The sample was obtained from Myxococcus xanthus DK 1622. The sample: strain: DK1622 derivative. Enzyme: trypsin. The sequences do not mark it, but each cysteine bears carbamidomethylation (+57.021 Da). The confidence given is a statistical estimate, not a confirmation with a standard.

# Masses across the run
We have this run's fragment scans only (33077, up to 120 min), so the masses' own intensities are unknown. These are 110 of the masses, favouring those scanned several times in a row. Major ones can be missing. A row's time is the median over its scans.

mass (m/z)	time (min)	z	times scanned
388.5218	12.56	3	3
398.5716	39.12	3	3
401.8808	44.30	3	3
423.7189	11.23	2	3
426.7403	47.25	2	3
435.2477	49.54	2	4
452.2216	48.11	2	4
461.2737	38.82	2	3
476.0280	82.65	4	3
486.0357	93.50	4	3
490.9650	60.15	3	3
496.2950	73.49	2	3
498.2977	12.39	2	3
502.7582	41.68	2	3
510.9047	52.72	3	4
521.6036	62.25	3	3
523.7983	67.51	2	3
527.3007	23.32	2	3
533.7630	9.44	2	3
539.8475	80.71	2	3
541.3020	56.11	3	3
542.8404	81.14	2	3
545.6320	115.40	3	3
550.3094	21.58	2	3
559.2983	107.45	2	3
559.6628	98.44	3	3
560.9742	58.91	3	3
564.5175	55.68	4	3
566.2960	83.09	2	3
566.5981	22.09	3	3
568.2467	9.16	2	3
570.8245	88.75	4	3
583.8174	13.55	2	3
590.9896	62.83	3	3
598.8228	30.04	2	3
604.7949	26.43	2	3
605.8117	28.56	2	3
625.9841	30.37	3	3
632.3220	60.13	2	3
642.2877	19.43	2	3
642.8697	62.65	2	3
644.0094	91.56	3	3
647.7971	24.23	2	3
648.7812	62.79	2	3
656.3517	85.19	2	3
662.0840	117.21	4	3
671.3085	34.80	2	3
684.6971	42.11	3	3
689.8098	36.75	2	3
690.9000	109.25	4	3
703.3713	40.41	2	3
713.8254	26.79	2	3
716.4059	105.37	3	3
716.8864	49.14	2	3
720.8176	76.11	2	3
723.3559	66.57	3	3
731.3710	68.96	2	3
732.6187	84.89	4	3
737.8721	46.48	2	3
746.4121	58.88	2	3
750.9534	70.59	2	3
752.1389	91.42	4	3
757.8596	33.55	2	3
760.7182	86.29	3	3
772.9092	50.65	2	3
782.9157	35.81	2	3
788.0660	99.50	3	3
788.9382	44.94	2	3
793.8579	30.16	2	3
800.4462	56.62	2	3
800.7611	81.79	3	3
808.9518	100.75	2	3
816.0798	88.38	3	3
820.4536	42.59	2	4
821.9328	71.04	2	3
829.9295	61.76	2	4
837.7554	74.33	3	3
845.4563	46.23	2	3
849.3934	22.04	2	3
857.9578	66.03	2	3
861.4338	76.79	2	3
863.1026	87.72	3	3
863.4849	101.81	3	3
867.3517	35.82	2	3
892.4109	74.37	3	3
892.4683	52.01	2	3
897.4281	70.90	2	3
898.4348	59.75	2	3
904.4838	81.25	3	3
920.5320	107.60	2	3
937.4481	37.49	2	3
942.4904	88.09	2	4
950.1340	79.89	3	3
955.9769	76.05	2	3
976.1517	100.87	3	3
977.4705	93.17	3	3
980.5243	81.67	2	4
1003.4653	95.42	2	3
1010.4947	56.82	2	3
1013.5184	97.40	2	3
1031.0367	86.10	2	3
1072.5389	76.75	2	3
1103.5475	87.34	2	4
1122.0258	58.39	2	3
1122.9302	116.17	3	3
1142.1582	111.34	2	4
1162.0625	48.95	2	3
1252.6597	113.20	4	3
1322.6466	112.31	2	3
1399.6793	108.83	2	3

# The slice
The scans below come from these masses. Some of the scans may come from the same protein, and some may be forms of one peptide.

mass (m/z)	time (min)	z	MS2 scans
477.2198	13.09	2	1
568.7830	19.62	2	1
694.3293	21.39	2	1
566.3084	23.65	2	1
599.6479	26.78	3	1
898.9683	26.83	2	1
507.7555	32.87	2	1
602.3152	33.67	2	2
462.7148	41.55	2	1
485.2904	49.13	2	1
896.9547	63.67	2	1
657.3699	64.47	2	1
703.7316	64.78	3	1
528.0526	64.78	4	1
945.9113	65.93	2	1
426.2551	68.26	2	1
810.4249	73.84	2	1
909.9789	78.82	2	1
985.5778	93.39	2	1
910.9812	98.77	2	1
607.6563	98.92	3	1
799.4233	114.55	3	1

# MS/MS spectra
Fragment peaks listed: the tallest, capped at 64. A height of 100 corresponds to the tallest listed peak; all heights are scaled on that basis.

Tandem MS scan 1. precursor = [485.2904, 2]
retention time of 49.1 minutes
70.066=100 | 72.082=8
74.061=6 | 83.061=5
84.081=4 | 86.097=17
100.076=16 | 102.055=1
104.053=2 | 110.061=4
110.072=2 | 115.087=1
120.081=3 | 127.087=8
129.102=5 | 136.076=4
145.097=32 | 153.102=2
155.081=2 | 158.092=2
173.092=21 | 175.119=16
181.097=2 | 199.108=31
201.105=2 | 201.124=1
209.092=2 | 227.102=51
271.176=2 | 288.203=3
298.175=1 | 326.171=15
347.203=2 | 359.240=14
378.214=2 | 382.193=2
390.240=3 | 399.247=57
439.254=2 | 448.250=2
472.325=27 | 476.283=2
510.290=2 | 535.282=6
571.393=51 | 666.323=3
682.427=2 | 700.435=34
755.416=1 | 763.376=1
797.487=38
Likeliest peptide: ATPEVLALR
Confidence in the match: very high, 99%
From: Protein QmcA (MXAN_3984, Q1D5A9)
Peaks accounted for:
70.066 immonium P
72.082 immonium V
74.061 immonium T
86.097 immonium L/I
102.055 immonium E
145.097 a2+
155.081 b2-H2O+
158.092 y1-NH3+
173.092 b2+
175.119 y1+
181.097 int(TP-H2O)
199.108 int(TP)
209.092 int(PE-H2O)
227.102 int(PE)
271.176 y2-NH3+
288.203 y2+
326.171 int(PEV)
359.240 y3+
390.240 y7-H2O++
399.247 y7++
439.254 int(PEVL)
472.325 y4+
476.283 precursor-H2O++
510.290 int(PEVLA)
571.393 y5+
682.427 y6-H2O+
700.435 y6+
797.487 y7+

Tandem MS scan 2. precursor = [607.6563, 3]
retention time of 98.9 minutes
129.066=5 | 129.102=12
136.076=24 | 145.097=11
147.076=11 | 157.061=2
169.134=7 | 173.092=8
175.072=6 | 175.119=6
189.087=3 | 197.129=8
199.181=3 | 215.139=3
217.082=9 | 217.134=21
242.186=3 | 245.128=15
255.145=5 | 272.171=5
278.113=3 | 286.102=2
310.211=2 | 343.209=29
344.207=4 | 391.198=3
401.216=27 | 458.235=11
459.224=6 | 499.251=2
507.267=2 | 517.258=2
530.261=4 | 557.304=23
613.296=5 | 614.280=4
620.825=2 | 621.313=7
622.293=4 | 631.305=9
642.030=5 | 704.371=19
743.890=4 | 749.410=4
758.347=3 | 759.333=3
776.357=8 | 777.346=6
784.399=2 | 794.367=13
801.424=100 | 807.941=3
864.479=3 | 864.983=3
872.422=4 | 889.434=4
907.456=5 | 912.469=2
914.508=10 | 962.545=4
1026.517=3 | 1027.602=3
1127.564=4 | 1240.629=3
Likeliest peptide: TASSGLNYLIPFVDAPR
Confidence in the match: very high, 99%
From: Protein QmcA (MXAN_3984, Q1D5A9)
Peaks accounted for:
136.076 immonium Y
145.097 a2+
173.092 b2+
175.119 y1+
217.134 int(PF-CO)
245.128 int(PF)
255.145 y2-NH3+
272.171 y2+
278.113 int(NY)
343.209 y3+
391.198 int(LNY)
401.216 y7++
458.235 y4+
459.224 int(PFVD)
499.251 b6-H2O+
517.258 b6+
530.261 int(PFVDA)
557.304 y5+
613.296 b7-H2O+
614.280 b7-NH3+
631.305 b7+
704.371 y6+
776.357 b8-H2O+
777.346 b8-NH3+
784.399 y7-NH3+
794.367 b8+
801.424 y7+
889.434 b9-H2O+
907.456 b9+
914.508 y8+
1027.602 y9+
Likely interfering peptide: SSSELPVLKFVLTNYKNFNAR, charge 4, m/z 607.58; its peaks: b2+ 175.072, y4+ 507.267, y5+ 621.313, y6+ 749.410, y7+ 912.469, y8+ 1026.517, y9+ 1127.564

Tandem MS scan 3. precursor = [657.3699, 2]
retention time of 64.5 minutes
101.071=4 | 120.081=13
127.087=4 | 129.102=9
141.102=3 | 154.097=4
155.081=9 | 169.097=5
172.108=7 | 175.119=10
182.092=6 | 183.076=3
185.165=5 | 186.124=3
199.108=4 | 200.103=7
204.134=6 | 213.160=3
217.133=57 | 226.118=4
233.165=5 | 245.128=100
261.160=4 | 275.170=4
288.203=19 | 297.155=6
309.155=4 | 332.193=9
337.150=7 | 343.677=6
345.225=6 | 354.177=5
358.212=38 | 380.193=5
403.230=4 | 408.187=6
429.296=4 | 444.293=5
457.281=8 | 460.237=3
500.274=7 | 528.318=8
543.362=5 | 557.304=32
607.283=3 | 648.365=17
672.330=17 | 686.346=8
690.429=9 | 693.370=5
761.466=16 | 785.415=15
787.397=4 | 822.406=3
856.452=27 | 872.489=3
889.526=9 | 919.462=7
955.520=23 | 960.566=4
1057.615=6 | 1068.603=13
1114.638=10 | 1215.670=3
Likeliest peptide: QAGPAQAFVVGLR
Confidence in the match: very high, 99%
From: Social motility and stimulation tgl protein (MXAN_3083, Q1D7T7)
Peaks accounted for:
101.071 a1+
120.081 immonium F
172.108 a2+
175.119 y1+
182.092 b2-H2O+
183.076 b2-NH3+
200.103 b2+
226.118 int(AGP)
288.203 y2+
297.155 int(PAQ)
337.150 b4-NH3+
345.225 y3+
354.177 b4+
408.187 b5-NH3+
444.293 y4+
543.362 y5+
607.283 b7-NH3+
648.365 precursor-H2O++
690.429 y6+
761.466 y7+
889.526 y8+
960.566 y9+
1057.615 y10+
1114.638 y11+
Likely interfering peptide: PFIVAIDGPAGAGK, charge 2, m/z 656.87; its peaks: y2+ 204.134, b2+ 245.128, y3+ 275.170, y4+ 332.193, b3+ 358.212, y5+ 403.230, b4+ 457.281, b5+ 528.318, y7+ 557.304, y8+ 672.330, y9+ 785.415, y10+ 856.452, y11+ 955.520, y12+ 1068.603, y13+ 1215.670

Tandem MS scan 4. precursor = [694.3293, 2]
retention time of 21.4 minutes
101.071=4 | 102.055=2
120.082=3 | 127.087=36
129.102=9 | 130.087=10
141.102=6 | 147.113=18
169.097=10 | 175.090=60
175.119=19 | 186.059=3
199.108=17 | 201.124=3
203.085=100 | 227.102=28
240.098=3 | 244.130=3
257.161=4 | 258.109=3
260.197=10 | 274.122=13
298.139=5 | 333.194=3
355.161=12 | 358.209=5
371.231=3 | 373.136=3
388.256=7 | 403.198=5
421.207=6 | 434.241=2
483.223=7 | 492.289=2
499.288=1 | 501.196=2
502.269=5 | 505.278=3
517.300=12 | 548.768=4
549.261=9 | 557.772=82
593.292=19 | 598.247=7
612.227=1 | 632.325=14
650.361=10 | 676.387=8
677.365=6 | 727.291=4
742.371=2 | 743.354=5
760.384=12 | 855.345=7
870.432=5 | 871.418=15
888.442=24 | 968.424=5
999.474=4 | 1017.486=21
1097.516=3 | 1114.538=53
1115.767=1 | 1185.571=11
Likeliest peptide: AMAPEQQDEQLK
Confidence in the match: very high, 99%
From: Social motility and stimulation tgl protein (MXAN_3083, Q1D7T7)
Peaks accounted for:
101.071 immonium Q
102.055 immonium E
129.102 y1-H2O+
130.087 y1-NH3+
141.102 int(AP-CO)
147.113 y1+
169.097 int(AP)
175.090 a2+
199.108 int(PE-CO)
203.085 b2+
227.102 int(PE)
240.098 int(EQ-H2O)
258.109 int(EQ)
260.197 y2+
274.122 b3+
298.139 int(APE)
355.161 int(PEQ)
371.231 y3-NH3+
373.136 int(QDE)
388.256 y3+
483.223 int(PEQQ)
499.288 y4-H2O+
501.196 int(EQQD)
517.300 y4+
548.768 y9-H2O++
549.261 y9-NH3++
557.772 y9++
593.292 y10++
598.247 int(PEQQD)
632.325 y5+
727.291 int(PEQQDE)
742.371 y6-H2O+
743.354 y6-NH3+
760.384 y6+
870.432 y7-H2O+
871.418 y7-NH3+
888.442 y7+
999.474 y8-H2O+
1017.486 y8+
1097.516 y9-NH3+
1114.538 y9+
1185.571 y10+

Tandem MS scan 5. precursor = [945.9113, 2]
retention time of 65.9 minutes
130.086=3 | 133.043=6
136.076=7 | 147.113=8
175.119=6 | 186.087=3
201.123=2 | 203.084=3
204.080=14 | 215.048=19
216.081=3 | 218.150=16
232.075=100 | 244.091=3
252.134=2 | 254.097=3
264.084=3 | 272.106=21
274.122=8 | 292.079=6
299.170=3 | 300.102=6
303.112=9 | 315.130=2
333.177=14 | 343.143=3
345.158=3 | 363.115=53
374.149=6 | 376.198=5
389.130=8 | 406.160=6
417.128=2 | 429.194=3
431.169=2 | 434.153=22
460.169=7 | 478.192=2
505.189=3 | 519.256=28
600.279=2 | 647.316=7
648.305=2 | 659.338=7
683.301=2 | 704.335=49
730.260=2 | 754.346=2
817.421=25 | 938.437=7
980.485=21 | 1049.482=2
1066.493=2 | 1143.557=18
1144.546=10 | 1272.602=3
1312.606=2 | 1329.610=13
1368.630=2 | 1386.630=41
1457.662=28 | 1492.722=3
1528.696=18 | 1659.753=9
Likeliest peptide: ACMAAGGEYYLGQWDAK
Confidence in the match: very high, 99%
From: Uncharacterized protein (MXAN_0454, Q1DF49)
Peaks accounted for:
130.086 y1-NH3+
133.043 immonium C(cam)
136.076 immonium Y
147.113 y1+
186.087 int(GQ)
201.123 y2-NH3+
203.084 int(MA)
204.080 a2+
218.150 y2+
232.075 b2+
244.091 int(GGE)
264.084 int(CM-CO)
274.122 int(MAA)
292.079 int(CM)
299.170 int(LGQ)
315.130 int(AGGE)
333.177 y3+
363.115 b3+
406.160 a4+
434.153 b4+
505.189 b5+
519.256 y4+
647.316 y5+
704.335 y6+
730.260 b8-H2O+
817.421 y7+
980.485 y8+
1143.557 y9+
1329.610 y11+
1368.630 y12-H2O+
1386.630 y12+
1457.662 y13+
1528.696 y14+
1659.753 y15+

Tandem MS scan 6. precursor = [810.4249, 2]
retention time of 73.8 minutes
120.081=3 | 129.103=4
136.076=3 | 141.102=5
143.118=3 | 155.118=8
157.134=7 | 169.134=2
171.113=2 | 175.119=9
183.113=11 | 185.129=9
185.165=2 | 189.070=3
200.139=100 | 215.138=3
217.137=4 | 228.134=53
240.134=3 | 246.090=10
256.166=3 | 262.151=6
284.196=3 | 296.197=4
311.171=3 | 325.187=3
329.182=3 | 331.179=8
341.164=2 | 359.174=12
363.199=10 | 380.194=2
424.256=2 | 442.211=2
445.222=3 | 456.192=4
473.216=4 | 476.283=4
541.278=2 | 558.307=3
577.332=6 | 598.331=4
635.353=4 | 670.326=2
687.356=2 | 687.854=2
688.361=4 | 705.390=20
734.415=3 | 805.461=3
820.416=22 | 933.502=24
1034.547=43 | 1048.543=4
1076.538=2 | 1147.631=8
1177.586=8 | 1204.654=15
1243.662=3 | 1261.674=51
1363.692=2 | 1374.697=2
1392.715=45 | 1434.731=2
Likeliest peptide: NIMGGLTLDQTLTSR
Confidence in the match: very high, 99%
From: Protein QmcA (MXAN_3984, Q1D5A9)
Peaks accounted for:
143.118 int(GL-CO)
171.113 int(GL)
175.119 y1+
189.070 int(MG)
200.139 a2+
215.138 int(LT)
228.134 b2+
246.090 int(MGG)
262.151 y2+
329.182 int(GGLT)
331.179 a3+
341.164 b3-H2O+
359.174 b3+
363.199 y3+
445.222 a5+
456.192 b5-NH3+
473.216 b5+
476.283 y4+
577.332 y5+
670.326 b7-NH3+
687.356 b7+
687.854 y13-H2O++
688.361 y6-NH3+
705.390 y6+
820.416 y7+
933.502 y8+
1034.547 y9+
1147.631 y10+
1204.654 y11+
1243.662 y12-H2O+
1261.674 y12+
1374.697 y13-H2O+
1392.715 y13+
Likely interfering peptide: AIASVEDQAVFEAIR, charge 2, m/z 809.93; its peaks: b2+ 185.129, b3+ 256.166, y5+ 635.353, y6+ 734.415, y7+ 805.461, y9+ 1048.543, y10+ 1177.586, y12+ 1363.692, y13+ 1434.731

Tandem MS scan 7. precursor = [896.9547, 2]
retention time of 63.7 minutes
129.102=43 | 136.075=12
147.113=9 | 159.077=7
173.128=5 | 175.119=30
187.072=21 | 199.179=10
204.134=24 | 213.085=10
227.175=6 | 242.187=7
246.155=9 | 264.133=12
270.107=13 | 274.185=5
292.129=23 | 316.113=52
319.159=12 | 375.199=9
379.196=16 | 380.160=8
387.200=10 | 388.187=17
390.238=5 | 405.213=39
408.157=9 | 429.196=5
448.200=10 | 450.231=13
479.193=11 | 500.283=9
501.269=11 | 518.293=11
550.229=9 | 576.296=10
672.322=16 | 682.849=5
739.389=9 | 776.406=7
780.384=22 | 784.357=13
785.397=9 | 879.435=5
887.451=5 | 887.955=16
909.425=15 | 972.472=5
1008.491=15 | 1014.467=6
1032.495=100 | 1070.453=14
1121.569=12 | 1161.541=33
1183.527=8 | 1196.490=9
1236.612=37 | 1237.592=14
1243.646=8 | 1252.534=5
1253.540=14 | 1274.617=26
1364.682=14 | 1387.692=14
Likeliest peptide: DAELKDLVEGFKEDGK
Confidence in the match: very high, 99%
From: Uncharacterized protein (MXAN_0454, Q1DF49)
Peaks accounted for:
129.102 y1-H2O+
147.113 y1+
159.077 a2+
187.072 b2+
204.134 y2+
316.113 b3+
319.159 y3+
387.200 int(FKE-H2O)
405.213 int(FKE)
429.196 b4+
448.200 y4+
576.296 y5+
672.322 b6+
682.849 y12++
739.389 y13++
780.384 y7+
785.397 b7+
887.955 precursor-H2O++
909.425 y8+
1008.491 y9+
1121.569 y10+
1236.612 y11+
1364.682 y12+

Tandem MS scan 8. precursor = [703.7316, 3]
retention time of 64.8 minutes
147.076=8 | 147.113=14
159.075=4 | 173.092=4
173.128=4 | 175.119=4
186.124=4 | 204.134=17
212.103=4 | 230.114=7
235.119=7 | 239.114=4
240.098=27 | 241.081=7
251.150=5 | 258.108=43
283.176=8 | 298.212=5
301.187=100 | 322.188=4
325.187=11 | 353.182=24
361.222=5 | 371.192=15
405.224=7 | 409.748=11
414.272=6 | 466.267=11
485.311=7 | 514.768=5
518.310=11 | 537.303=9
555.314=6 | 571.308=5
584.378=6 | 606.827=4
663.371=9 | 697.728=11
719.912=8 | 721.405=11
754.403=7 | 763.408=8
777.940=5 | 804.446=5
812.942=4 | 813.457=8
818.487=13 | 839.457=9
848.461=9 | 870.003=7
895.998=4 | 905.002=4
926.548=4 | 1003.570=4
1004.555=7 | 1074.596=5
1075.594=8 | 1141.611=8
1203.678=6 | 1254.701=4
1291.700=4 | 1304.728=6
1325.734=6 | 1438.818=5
Likeliest peptide: EQILALHTSLNAPHVAIPGK
Confidence in the match: very high, 99%
From: Social motility and stimulation tgl protein (MXAN_3083, Q1D7T7)
Peaks accounted for:
147.113 y1+
186.124 y2-H2O+
204.134 y2+
230.114 a2+
235.119 int(PH)
239.114 int(HT)
240.098 b2-H2O+
241.081 b2-NH3+
251.150 int(LH)
258.108 b2+
283.176 y3-H2O+
298.212 int(ILA)
301.187 y3+
322.188 int(ALH)
353.182 b3-H2O+
361.222 y7++
371.192 b3+
405.224 int(APHV)
409.748 y8++
414.272 y4+
466.267 b4-H2O+
485.311 y5+
518.310 int(PHVAI)
537.303 b5-H2O+
555.314 b5+
584.378 y6+
697.728 precursor-H2O+++
721.405 y14++
754.403 b14-H2O++
763.408 b14++
777.940 y15++
812.942 b15++
813.457 y16++
818.487 y8+
839.457 b16-H2O++
848.461 b16++
870.003 y17++
895.998 b17-H2O++
905.002 b17++
926.548 y18++
1003.570 y10+
1203.678 y12+
1291.700 b12+
1304.728 y13+

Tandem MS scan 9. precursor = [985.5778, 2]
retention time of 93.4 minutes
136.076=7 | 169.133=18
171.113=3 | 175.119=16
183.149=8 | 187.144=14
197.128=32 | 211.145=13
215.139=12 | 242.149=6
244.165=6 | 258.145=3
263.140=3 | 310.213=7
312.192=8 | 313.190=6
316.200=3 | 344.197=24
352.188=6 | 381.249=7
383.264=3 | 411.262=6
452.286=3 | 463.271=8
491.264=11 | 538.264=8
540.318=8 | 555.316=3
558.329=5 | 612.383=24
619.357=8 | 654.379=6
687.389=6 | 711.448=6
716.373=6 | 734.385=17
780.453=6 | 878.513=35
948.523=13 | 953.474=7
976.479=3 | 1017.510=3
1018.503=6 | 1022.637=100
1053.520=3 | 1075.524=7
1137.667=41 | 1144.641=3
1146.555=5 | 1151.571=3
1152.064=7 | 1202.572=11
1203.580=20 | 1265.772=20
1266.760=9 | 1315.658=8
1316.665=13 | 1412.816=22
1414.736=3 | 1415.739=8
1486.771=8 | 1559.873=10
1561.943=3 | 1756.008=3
Likeliest peptide: TLPVFFKDPTLVPAVVAR
Confidence in the match: very high, 99%
From: Social motility and stimulation tgl protein (MXAN_3083, Q1D7T7)
Peaks accounted for:
171.113 int(AV)
175.119 y1+
183.149 int(LP-CO)
187.144 a2+
197.128 b2-H2O+
211.145 int(LP)
215.139 b2+
310.213 int(LPV)
312.192 b3+
344.197 int(PVF)
381.249 int(LVPA)
383.264 a4+
411.262 b4+
491.264 int(PVFF)
538.264 int(FFKD)
540.318 b5-H2O+
558.329 b5+
612.383 y6+
619.357 int(PVFFK)
687.389 b6-H2O+
711.448 y7+
734.385 int(PVFFKD)
780.453 y14++
878.513 y16++
948.523 b8+
1022.637 y10+
1137.667 y11+
1265.772 y12+
1412.816 y13+
1559.873 y14+
1756.008 y16+

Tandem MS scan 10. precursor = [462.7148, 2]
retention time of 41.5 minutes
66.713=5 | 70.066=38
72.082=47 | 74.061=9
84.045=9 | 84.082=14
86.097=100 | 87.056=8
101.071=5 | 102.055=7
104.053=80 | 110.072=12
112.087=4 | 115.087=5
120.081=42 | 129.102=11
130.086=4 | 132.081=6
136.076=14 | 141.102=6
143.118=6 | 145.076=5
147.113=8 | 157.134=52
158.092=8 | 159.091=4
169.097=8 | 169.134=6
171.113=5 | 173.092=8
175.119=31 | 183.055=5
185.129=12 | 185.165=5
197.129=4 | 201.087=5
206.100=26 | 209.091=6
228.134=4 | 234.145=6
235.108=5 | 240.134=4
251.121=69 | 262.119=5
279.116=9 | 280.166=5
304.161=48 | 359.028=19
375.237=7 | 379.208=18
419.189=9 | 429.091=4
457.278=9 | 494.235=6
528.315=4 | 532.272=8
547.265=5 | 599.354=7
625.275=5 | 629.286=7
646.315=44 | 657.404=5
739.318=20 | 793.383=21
Likeliest peptide: MFNLDER
Confidence in the match: very high, 99%
From: Social motility and stimulation tgl protein (MXAN_3083, Q1D7T7)
Peaks accounted for:
84.045 immonium E-H2O
86.097 immonium L/I
87.056 immonium N
102.055 immonium E
104.053 immonium M
112.087 immonium R-NH3
120.081 immonium F
158.092 y1-NH3+
175.119 y1+
228.134 int(NL)
251.121 a2+
262.119 int(FN)
279.116 b2+
304.161 y2+
419.189 y3+
532.272 y4+
629.286 y5-NH3+
646.315 y5+
793.383 y6+

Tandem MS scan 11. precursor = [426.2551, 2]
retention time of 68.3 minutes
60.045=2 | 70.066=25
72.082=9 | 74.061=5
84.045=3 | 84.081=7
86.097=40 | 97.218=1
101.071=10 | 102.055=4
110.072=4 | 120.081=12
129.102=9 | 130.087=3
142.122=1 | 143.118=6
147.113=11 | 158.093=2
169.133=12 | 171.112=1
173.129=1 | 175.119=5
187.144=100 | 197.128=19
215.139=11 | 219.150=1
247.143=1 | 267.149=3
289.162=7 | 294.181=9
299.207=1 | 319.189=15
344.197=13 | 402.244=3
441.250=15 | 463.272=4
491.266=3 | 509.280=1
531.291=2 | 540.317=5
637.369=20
Compared with scan 9, this peptide measures about 1118.65 Da lighter. The peaks in common include scan 9's b2+. Shifted by that mass, divided by the ion's charge: scan 9's y16+ to 637.369 (y5+ here), y16++ to 319.189 (y5++ here).
Likeliest peptide: TLPVFFK
Confidence in the match: very high, 99%
From: Social motility and stimulation tgl protein (MXAN_3083, Q1D7T7)
Peaks accounted for:
70.066 immonium P
72.082 immonium V
74.061 a1+
84.081 immonium K-NH3
86.097 immonium L/I
120.081 immonium F
129.102 y1-H2O+
130.087 y1-NH3+
147.113 y1+
187.144 a2+
197.128 b2-H2O+
215.139 b2+
219.150 int(VF-CO)
247.143 int(VF)
294.181 y2+
319.189 y5++
344.197 int(PVF)
441.250 y3+
491.266 int(PVFF)
540.317 y4+
637.369 y5+
Likely interfering peptide: KGLPFSLELGGR, charge 3, m/z 425.25; its peaks: y1+ 175.119, y3+ 289.162, b3+ 299.207, y4+ 402.244, y5+ 531.291

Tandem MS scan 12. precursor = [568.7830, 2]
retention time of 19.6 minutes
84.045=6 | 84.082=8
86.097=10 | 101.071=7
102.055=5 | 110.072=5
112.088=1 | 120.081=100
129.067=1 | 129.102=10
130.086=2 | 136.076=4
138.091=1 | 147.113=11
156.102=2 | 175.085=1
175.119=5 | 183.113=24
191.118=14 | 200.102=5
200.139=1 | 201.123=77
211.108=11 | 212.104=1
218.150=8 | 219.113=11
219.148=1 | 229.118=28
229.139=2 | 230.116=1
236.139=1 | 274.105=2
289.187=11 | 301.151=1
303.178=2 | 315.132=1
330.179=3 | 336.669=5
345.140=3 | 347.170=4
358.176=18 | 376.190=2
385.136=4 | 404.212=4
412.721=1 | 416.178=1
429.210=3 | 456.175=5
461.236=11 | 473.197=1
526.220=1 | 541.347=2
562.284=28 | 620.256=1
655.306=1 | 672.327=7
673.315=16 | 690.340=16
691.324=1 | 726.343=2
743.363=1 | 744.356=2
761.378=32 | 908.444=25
Likeliest peptide: EVFAQTGDAAK
Confidence in the match: very high, 99%
From: Protein QmcA (MXAN_3984, Q1D5A9)
Peaks accounted for:
84.045 immonium E-H2O
84.082 immonium K-NH3
101.071 immonium Q
102.055 a1+
120.081 immonium F
129.102 y1-H2O+
130.086 y1-NH3+
147.113 y1+
191.118 int(FA-CO)
200.102 int(AQ)
200.139 y2-H2O+
201.123 a2+
211.108 b2-H2O+
212.104 int(QT-H2O)
218.150 y2+
219.113 int(FA)
229.118 b2+
230.116 int(QT)
274.105 int(TGD)
289.187 y3+
301.151 int(AQT)
315.132 int(GDAA)
336.669 y7-H2O++
345.140 int(TGDA)
347.170 int(FAQ)
358.176 b3-H2O+
376.190 b3+
404.212 y4+
429.210 b4-H2O+
461.236 y5+
562.284 y6+
672.327 y7-H2O+
673.315 y7-NH3+
690.340 y7+
743.363 y8-H2O+
744.356 y8-NH3+
761.378 y8+
908.444 y9+

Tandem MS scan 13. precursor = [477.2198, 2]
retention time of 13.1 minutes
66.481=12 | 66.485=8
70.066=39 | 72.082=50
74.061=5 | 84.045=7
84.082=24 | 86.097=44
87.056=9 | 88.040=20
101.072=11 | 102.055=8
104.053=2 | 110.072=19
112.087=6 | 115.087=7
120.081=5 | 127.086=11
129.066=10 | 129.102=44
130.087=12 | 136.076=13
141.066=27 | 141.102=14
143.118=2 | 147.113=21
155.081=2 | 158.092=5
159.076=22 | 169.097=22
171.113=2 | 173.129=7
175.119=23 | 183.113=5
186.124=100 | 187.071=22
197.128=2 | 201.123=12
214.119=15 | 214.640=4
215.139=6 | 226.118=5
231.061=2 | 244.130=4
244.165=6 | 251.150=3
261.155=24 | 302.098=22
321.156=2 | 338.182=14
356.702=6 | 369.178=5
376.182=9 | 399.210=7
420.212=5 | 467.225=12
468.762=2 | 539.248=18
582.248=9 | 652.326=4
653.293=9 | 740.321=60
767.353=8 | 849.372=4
Likeliest peptide: NVSADEYR
Confidence in the match: very high, 99%
From: Social motility and stimulation tgl protein (MXAN_3083, Q1D7T7)
Peaks accounted for:
72.082 immonium V
84.045 immonium E-H2O
87.056 a1+
88.040 immonium D
102.055 immonium E
112.087 immonium R-NH3
136.076 immonium Y
158.092 y1-NH3+
175.119 y1+
186.124 a2+
214.119 b2+
321.156 y2-NH3+
338.182 y2+
467.225 y3+
582.248 y4+
653.293 y5+
740.321 y6+

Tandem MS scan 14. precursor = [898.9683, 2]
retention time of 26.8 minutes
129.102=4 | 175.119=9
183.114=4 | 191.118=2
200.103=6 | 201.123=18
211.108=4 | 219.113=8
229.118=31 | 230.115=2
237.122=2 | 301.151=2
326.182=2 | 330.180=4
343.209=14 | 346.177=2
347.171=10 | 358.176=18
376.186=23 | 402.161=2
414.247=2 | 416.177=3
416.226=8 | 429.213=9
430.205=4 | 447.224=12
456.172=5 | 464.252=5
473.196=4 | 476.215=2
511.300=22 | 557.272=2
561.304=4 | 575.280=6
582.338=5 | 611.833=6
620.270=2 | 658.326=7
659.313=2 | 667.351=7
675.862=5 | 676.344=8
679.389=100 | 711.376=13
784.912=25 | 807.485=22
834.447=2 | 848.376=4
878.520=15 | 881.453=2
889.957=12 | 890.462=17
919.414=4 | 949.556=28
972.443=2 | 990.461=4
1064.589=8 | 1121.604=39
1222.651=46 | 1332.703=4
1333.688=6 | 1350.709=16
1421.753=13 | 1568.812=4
Compared with scan 12, this peptide measures about 660.37 Da heavier. The peaks in common include scan 12's b2+ and b3+. Moved by the same mass: scan 12's y1+ to 807.485 (y8+ here), y2+ to 878.520 (y9+ here), y3+ to 949.556 (y10+ here), y4+ to 1064.589 (y11+ here), y5+ to 1121.604 (y12+ here).
Likeliest peptide: EVFAQTGDAAKPAPAPAR
Confidence in the match: very high, 99%
From: Protein QmcA (MXAN_3984, Q1D5A9)
Peaks accounted for:
175.119 y1+
191.118 int(FA-CO)
200.103 int(AQ)
201.123 a2+
211.108 b2-H2O+
219.113 int(FA)
229.118 b2+
230.115 int(QT)
301.151 int(AQT)
326.182 y3-NH3+
343.209 y3+
347.171 int(FAQ)
358.176 b3-H2O+
376.186 b3+
402.161 int(QTGD)
414.247 y4+
429.213 b4-H2O+
447.224 b4+
511.300 y5+
557.272 b5-H2O+
561.304 y12++
575.280 b5+
582.338 y6+
611.833 y13++
658.326 b6-H2O+
667.351 y14-NH3++
675.862 y14++
679.389 y7+
711.376 y15++
784.912 y16++
807.485 y8+
834.447 y17++
848.376 b8+
878.520 y9+
889.957 precursor-H2O++
890.462 precursor-NH3++
919.414 b9+
949.556 y10+
972.443 b10-H2O+
990.461 b10+
1064.589 y11+
1121.604 y12+
1222.651 y13+
1332.703 y14-H2O+
1333.688 y14-NH3+
1350.709 y14+
1421.753 y15+
1568.812 y16+

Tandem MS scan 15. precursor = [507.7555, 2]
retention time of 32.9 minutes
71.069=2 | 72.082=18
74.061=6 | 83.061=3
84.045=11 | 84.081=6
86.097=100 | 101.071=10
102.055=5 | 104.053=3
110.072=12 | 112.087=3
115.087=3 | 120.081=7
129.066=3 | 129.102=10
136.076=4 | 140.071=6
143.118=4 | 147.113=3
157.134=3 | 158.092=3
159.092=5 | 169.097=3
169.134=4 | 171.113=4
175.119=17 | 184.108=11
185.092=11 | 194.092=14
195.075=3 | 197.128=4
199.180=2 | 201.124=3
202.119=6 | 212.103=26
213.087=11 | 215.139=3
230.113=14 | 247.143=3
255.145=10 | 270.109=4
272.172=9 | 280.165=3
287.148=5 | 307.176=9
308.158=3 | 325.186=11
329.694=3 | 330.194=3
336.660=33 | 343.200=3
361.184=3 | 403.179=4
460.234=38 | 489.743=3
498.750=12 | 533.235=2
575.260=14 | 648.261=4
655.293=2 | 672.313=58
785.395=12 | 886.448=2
Likeliest peptide: QTLPDGMPR
Confidence in the match: very high, 99%
From: Uncharacterized protein (MXAN_0454, Q1DF49)
Peaks accounted for:
74.061 immonium T
84.045 immonium Q-NH3
86.097 immonium L/I
101.071 a1+
104.053 immonium M
112.087 immonium R-NH3
158.092 y1-NH3+
175.119 y1+
197.128 int(TL-H2O)
202.119 a2+
212.103 b2-H2O+
213.087 b2-NH3+
215.139 int(TL)
230.113 b2+
255.145 y2-NH3+
270.109 int(PDG)
272.172 y2+
325.186 b3-H2O+
336.660 y6++
343.200 b3+
460.234 y4+
498.750 precursor-H2O++
575.260 y5+
655.293 y6-NH3+
672.313 y6+
785.395 y7+
886.448 y8+

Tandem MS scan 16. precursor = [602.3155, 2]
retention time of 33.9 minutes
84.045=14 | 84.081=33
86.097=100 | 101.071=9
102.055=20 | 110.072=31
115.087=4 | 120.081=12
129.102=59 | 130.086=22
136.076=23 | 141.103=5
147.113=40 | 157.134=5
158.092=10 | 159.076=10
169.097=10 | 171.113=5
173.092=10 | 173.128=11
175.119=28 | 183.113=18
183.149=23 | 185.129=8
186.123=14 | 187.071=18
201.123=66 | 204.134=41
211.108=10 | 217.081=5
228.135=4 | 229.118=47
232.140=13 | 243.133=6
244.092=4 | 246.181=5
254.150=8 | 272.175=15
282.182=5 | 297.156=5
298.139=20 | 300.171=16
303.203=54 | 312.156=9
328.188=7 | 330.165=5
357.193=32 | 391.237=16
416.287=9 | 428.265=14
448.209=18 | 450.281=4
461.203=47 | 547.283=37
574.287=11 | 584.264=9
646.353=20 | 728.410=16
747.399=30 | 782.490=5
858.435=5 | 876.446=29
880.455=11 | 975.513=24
Likeliest peptide: EVVETVVSEGR
Confidence in the match: very high, 99%
From: Uncharacterized protein (MXAN_0454, Q1DF49)
Peaks accounted for:
84.045 immonium E-H2O
102.055 a1+
158.092 y1-NH3+
175.119 y1+
201.123 a2+
211.108 b2-H2O+
229.118 b2+
232.140 y2+
312.156 int(VET-H2O)
328.188 b3+
330.165 int(VET)
547.283 y5+
646.353 y6+
747.399 y7+
858.435 y8-H2O+
876.446 y8+
975.513 y9+

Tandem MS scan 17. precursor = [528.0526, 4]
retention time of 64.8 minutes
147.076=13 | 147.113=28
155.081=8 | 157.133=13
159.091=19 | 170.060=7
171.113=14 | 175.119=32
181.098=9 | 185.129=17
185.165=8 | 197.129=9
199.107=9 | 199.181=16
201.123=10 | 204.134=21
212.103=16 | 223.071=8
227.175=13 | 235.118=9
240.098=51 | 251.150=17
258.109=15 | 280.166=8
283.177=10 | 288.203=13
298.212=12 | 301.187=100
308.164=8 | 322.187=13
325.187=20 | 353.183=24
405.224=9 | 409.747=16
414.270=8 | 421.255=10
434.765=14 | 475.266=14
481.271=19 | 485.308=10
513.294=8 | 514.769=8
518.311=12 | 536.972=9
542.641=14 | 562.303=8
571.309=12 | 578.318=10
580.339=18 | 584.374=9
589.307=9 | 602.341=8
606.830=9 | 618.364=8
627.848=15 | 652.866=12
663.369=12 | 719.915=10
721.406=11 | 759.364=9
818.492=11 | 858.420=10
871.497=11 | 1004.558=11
The same neutral mass as scan 8, at another charge and at about the same time. Recurring here: that scan's y2+, y3+, y4+, y5+, y6+, y8+, y8++ and y14++.
Likeliest peptide: EQILALHTSLNAPHVAIPGK
Confidence in the match: very high, 99%
From: Social motility and stimulation tgl protein (MXAN_3083, Q1D7T7)
Peaks accounted for:
147.113 y1+
155.081 int(PG)
157.133 int(LA-CO)
171.113 int(VA)
185.129 int(LA)
199.181 int(IL-CO)
201.123 int(SL)
204.134 y2+
227.175 int(IL)
235.118 int(PH)
240.098 b2-H2O+
251.150 int(LH)
258.109 b2+
283.177 y3-H2O+
298.212 int(ILA)
301.187 y3+
322.187 int(ALH)
353.183 b3-H2O+
405.224 int(APHV)
409.747 y8++
414.270 y4+
421.255 int(HVAI)
481.271 y14+++
485.308 y5+
518.311 int(PHVAI)
542.641 y16+++
580.339 y17+++
584.374 y6+
602.341 y12++
652.866 y13++
721.406 y14++
818.492 y8+

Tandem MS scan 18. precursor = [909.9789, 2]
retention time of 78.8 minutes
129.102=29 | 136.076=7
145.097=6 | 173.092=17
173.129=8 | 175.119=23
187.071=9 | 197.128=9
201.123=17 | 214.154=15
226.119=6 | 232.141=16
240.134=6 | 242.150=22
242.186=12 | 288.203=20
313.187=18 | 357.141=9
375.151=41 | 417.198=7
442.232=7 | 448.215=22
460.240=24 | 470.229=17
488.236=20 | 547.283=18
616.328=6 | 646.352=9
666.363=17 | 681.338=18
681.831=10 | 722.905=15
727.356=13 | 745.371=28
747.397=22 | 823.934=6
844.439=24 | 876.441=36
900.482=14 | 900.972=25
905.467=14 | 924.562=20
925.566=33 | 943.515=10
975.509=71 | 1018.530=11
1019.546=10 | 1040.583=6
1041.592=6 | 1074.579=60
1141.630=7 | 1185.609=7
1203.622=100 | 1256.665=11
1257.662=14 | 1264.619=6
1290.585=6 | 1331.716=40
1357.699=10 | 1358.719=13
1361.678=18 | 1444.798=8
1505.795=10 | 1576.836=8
Relative to scan 16, the neutral mass is about 615.33 Da heavier. Shared peaks include scan 16's y1+, y2+, y5+, y6+, y7+, y8+ and y9+. Moved by the same mass: scan 16's b2+ to 844.439 (b8+ here), b3+ to 943.515 (b9+ here).
Likeliest peptide: ATSDLKEVVETVVSEGR
Confidence in the match: very high, 99%
From: Uncharacterized protein (MXAN_0454, Q1DF49)
Peaks accounted for:
145.097 a2+
173.092 b2+
173.129 int(TV-CO)
175.119 y1+
187.071 int(EG)
201.123 int(TV)
232.141 y2+
242.186 int(LK)
357.141 b4-H2O+
375.151 b4+
417.198 int(TSDL)
448.215 y4+
460.240 a5+
470.229 b5-H2O+
488.236 b5+
547.283 y5+
616.328 b6+
646.352 y6+
666.363 y12++
722.905 y13++
727.356 b7-H2O+
745.371 b7+
747.397 y7+
823.934 y15++
844.439 b8+
876.441 y8+
900.972 precursor-H2O++
943.515 b9+
975.509 y9+
1074.579 y10+
1185.609 y11-H2O+
1203.622 y11+
1331.716 y12+
1444.798 y13+

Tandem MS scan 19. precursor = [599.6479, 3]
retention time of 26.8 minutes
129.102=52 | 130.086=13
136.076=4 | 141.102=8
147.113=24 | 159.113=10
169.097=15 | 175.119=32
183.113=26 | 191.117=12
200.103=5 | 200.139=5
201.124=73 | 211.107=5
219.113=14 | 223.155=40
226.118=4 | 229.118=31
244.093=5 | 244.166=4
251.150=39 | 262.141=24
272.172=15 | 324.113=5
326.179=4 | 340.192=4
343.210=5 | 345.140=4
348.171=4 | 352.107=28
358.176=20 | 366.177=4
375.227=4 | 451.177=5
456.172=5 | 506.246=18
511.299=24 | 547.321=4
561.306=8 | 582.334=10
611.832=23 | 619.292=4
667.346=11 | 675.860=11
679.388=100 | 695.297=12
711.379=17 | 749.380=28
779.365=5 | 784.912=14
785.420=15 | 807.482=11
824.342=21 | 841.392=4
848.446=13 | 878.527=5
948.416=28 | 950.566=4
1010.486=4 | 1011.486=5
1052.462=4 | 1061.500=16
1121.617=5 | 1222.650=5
The same neutral mass as scan 14, in a different charge state and at about the same time. Shared peaks include scan 14's y9+, y12+, y12++, y13+, y13++, y14++, y15++ and y16++.
Likeliest peptide: EVFAQTGDAAKPAPAPAR
Confidence in the match: very high, 99%
From: Protein QmcA (MXAN_3984, Q1D5A9)
Peaks accounted for:
141.102 int(PA-CO)
169.097 int(PA)
175.119 y1+
191.117 int(FA-CO)
200.103 int(AQ)
200.139 int(AK)
201.124 a2+
211.107 b2-H2O+
219.113 int(FA)
229.118 b2+
244.093 int(GDA)
326.179 y3-NH3+
343.210 y3+
345.140 int(TGDA)
358.176 b3-H2O+
511.299 y5+
561.306 y12++
582.334 y6+
611.832 y13++
667.346 y14-NH3++
675.860 y14++
679.388 y7+
711.379 y15++
784.912 y16++
785.420 y16++ isotope
807.482 y8+
878.527 y9+
1121.617 y12+
1222.650 y13+

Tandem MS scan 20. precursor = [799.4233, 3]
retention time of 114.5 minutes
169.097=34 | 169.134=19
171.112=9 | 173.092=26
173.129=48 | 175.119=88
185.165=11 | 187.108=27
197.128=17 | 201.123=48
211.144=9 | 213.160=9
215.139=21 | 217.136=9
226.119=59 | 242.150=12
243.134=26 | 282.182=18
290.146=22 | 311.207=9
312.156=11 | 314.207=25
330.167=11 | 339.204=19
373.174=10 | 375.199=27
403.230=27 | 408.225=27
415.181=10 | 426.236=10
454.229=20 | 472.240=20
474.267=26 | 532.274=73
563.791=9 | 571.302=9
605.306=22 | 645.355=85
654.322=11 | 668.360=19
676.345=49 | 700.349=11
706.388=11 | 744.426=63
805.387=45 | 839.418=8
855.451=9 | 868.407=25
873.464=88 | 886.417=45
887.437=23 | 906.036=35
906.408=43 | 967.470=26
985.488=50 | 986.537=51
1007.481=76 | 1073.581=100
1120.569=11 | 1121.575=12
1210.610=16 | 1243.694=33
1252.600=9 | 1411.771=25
Likeliest peptide: VSLGDVEADVPAGLSLEVLELDR
Confidence in the match: very high, 99%
From: RNA polymerase sigma-70 factor, ECF subfamily (MXAN_5101, Q1D268)
Peaks accounted for:
169.097 b2-H2O+
169.134 int(VP-CO)
171.112 int(LG)
173.129 int(SL-CO)
175.119 y1+
185.165 int(VL-CO)
187.108 b2+
197.128 int(VP)
201.123 int(SL)
213.160 int(VL)
215.139 int(LE-CO)
226.119 int(PAG)
242.150 int(AGL)
243.134 int(LE)
282.182 b3-H2O+
290.146 y2+
312.156 int(DVP)
314.207 int(LSL)
330.167 int(SLE)
339.204 b4-H2O+
373.174 int(SLGD)
403.230 y3+
415.181 int(DVEA)
426.236 int(PAGLS)
454.229 b5-H2O+
472.240 b5+
532.274 y4+
571.302 b6+
645.355 y5+
700.349 b7+
706.388 y13++
744.426 y6+
855.451 y7-H2O+
868.407 b9-H2O+
873.464 y7+
886.417 b9+
967.470 b10-H2O+
985.488 b10+
986.537 y8+
1073.581 y9+
1210.610 b13+
1243.694 y11+
1411.771 y13+

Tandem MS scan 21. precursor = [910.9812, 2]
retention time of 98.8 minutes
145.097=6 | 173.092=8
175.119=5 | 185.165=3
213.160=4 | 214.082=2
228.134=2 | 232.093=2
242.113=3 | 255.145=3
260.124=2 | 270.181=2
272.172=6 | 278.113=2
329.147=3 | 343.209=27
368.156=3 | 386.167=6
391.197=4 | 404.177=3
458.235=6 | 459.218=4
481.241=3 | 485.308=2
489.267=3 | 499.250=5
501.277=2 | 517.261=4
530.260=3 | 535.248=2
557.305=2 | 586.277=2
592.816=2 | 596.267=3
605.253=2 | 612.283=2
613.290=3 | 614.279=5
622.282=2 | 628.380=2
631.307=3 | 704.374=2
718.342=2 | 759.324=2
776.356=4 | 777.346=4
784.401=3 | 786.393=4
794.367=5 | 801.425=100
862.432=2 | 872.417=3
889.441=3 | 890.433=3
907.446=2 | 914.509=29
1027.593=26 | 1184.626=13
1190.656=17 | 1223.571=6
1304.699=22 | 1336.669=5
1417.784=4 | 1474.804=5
Same neutral mass as scan 2, in a different charge state and at about the same time. Recurring here: that scan's y2+, y3+, y4+, y5+, y6+, y7+, y8+ and y9+.
Likeliest peptide: TASSGLNYLIPFVDAPR
Confidence in the match: very high, 99%
From: Protein QmcA (MXAN_3984, Q1D5A9)
Peaks accounted for:
145.097 a2+
173.092 b2+
175.119 y1+
214.082 int(SSG-H2O)
228.134 int(LN)
232.093 int(SSG)
242.113 b3-H2O+
255.145 y2-NH3+
260.124 b3+
272.172 y2+
278.113 int(NY)
329.147 b4-H2O+
343.209 y3+
386.167 b5-H2O+
391.197 int(LNY)
404.177 b5+
458.235 y4+
489.267 a6+
499.250 b6-H2O+
517.261 b6+
530.260 int(PFVDA)
557.305 y5+
613.290 b7-H2O+
614.279 b7-NH3+
631.307 b7+
704.374 y6+
776.356 b8-H2O+
777.346 b8-NH3+
784.401 y7-NH3+
794.367 b8+
801.425 y7+
889.441 b9-H2O+
890.433 b9-NH3+
907.446 b9+
914.509 y8+
1027.593 y9+
1190.656 y10+
1304.699 y11+
1417.784 y12+
1474.804 y13+

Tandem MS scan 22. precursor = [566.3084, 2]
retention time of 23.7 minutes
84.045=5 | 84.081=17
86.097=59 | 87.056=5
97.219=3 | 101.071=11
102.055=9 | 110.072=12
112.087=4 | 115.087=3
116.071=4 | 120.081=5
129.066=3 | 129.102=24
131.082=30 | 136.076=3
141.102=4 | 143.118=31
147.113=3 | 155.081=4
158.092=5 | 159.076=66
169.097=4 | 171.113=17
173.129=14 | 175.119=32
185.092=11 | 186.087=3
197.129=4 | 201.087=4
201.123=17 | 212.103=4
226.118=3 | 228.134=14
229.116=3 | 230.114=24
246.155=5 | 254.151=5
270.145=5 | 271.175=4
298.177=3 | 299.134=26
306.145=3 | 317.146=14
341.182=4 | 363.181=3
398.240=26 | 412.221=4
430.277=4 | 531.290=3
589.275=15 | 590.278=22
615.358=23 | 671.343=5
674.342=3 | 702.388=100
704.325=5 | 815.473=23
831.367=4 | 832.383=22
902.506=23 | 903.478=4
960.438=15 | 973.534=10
Likeliest peptide: SAASLSGQAIAR
Confidence in the match: very high, 99%
From: Protein QmcA (MXAN_3984, Q1D5A9)
Peaks accounted for:
84.045 immonium Q-NH3
86.097 immonium L/I
101.071 immonium Q
112.087 immonium R-NH3
131.082 a2+
158.092 y1-NH3+
159.076 b2+
173.129 int(SL-CO)
175.119 y1+
186.087 int(GQ)
201.123 int(SL)
212.103 b3-H2O+
230.114 b3+
246.155 y2+
299.134 b4-H2O+
317.146 b4+
412.221 b5-H2O+
430.277 y4+
615.358 y6+
702.388 y7+
815.473 y8+
902.506 y9+
973.534 y10+

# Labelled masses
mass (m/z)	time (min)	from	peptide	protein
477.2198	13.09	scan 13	NVSADEYR	Social motility and stimulation tgl protein (Q1D7T7)
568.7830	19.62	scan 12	EVFAQTGDAAK	Protein QmcA (Q1D5A9)
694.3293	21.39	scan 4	AMAPEQQDEQLK	Social motility and stimulation tgl protein (Q1D7T7)
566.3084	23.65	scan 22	SAASLSGQAIAR	Protein QmcA (Q1D5A9)
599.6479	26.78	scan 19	EVFAQTGDAAKPAPAPAR	Protein QmcA (Q1D5A9)
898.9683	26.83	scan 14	EVFAQTGDAAKPAPAPAR	Protein QmcA (Q1D5A9)
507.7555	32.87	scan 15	QTLPDGMPR	Uncharacterized protein (Q1DF49)
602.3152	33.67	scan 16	EVVETVVSEGR	Uncharacterized protein (Q1DF49)
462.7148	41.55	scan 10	MFNLDER	Social motility and stimulation tgl protein (Q1D7T7)
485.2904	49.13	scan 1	ATPEVLALR	Protein QmcA (Q1D5A9)
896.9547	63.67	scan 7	DAELKDLVEGFKEDGK	Uncharacterized protein (Q1DF49)
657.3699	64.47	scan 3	QAGPAQAFVVGLR	Social motility and stimulation tgl protein (Q1D7T7)
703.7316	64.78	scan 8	EQILALHTSLNAPHVAIPGK	Social motility and stimulation tgl protein (Q1D7T7)
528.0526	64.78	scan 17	EQILALHTSLNAPHVAIPGK	Social motility and stimulation tgl protein (Q1D7T7)
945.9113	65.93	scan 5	ACMAAGGEYYLGQWDAK	Uncharacterized protein (Q1DF49)
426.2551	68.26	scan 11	TLPVFFK	Social motility and stimulation tgl protein (Q1D7T7)
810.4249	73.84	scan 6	NIMGGLTLDQTLTSR	Protein QmcA (Q1D5A9)
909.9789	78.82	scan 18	ATSDLKEVVETVVSEGR	Uncharacterized protein (Q1DF49)
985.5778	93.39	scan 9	TLPVFFKDPTLVPAVVAR	Social motility and stimulation tgl protein (Q1D7T7)
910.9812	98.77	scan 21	TASSGLNYLIPFVDAPR	Protein QmcA (Q1D5A9)
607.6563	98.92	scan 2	TASSGLNYLIPFVDAPR	Protein QmcA (Q1D5A9)
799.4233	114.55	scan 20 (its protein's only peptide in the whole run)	VSLGDVEADVPAGLSLEVLELDR	RNA polymerase sigma-70 factor, ECF subfamily (Q1D268) (rests on one peptide)

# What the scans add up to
- Scans 1, 2, 6, 12, 14, 19, 21 and 22: 6 peptides of Protein QmcA (MXAN_3984, Q1D5A9). These scans cover residues 42-58, 133-147, 267-275 and 308-337 of its 368 residues.
- Scans 3, 4, 8, 9, 10, 11, 13 and 17: 7 peptides of Social motility and stimulation tgl protein (MXAN_3083, Q1D7T7). These scans cover residues 1-7, 16-48, 77-84 and 108-137 of its 155 residues.
- Scans 5, 7, 15, 16 and 18: 5 peptides of Uncharacterized protein (MXAN_0454, Q1DF49). These scans cover residues 65-89 and 96-129 of its 164 residues.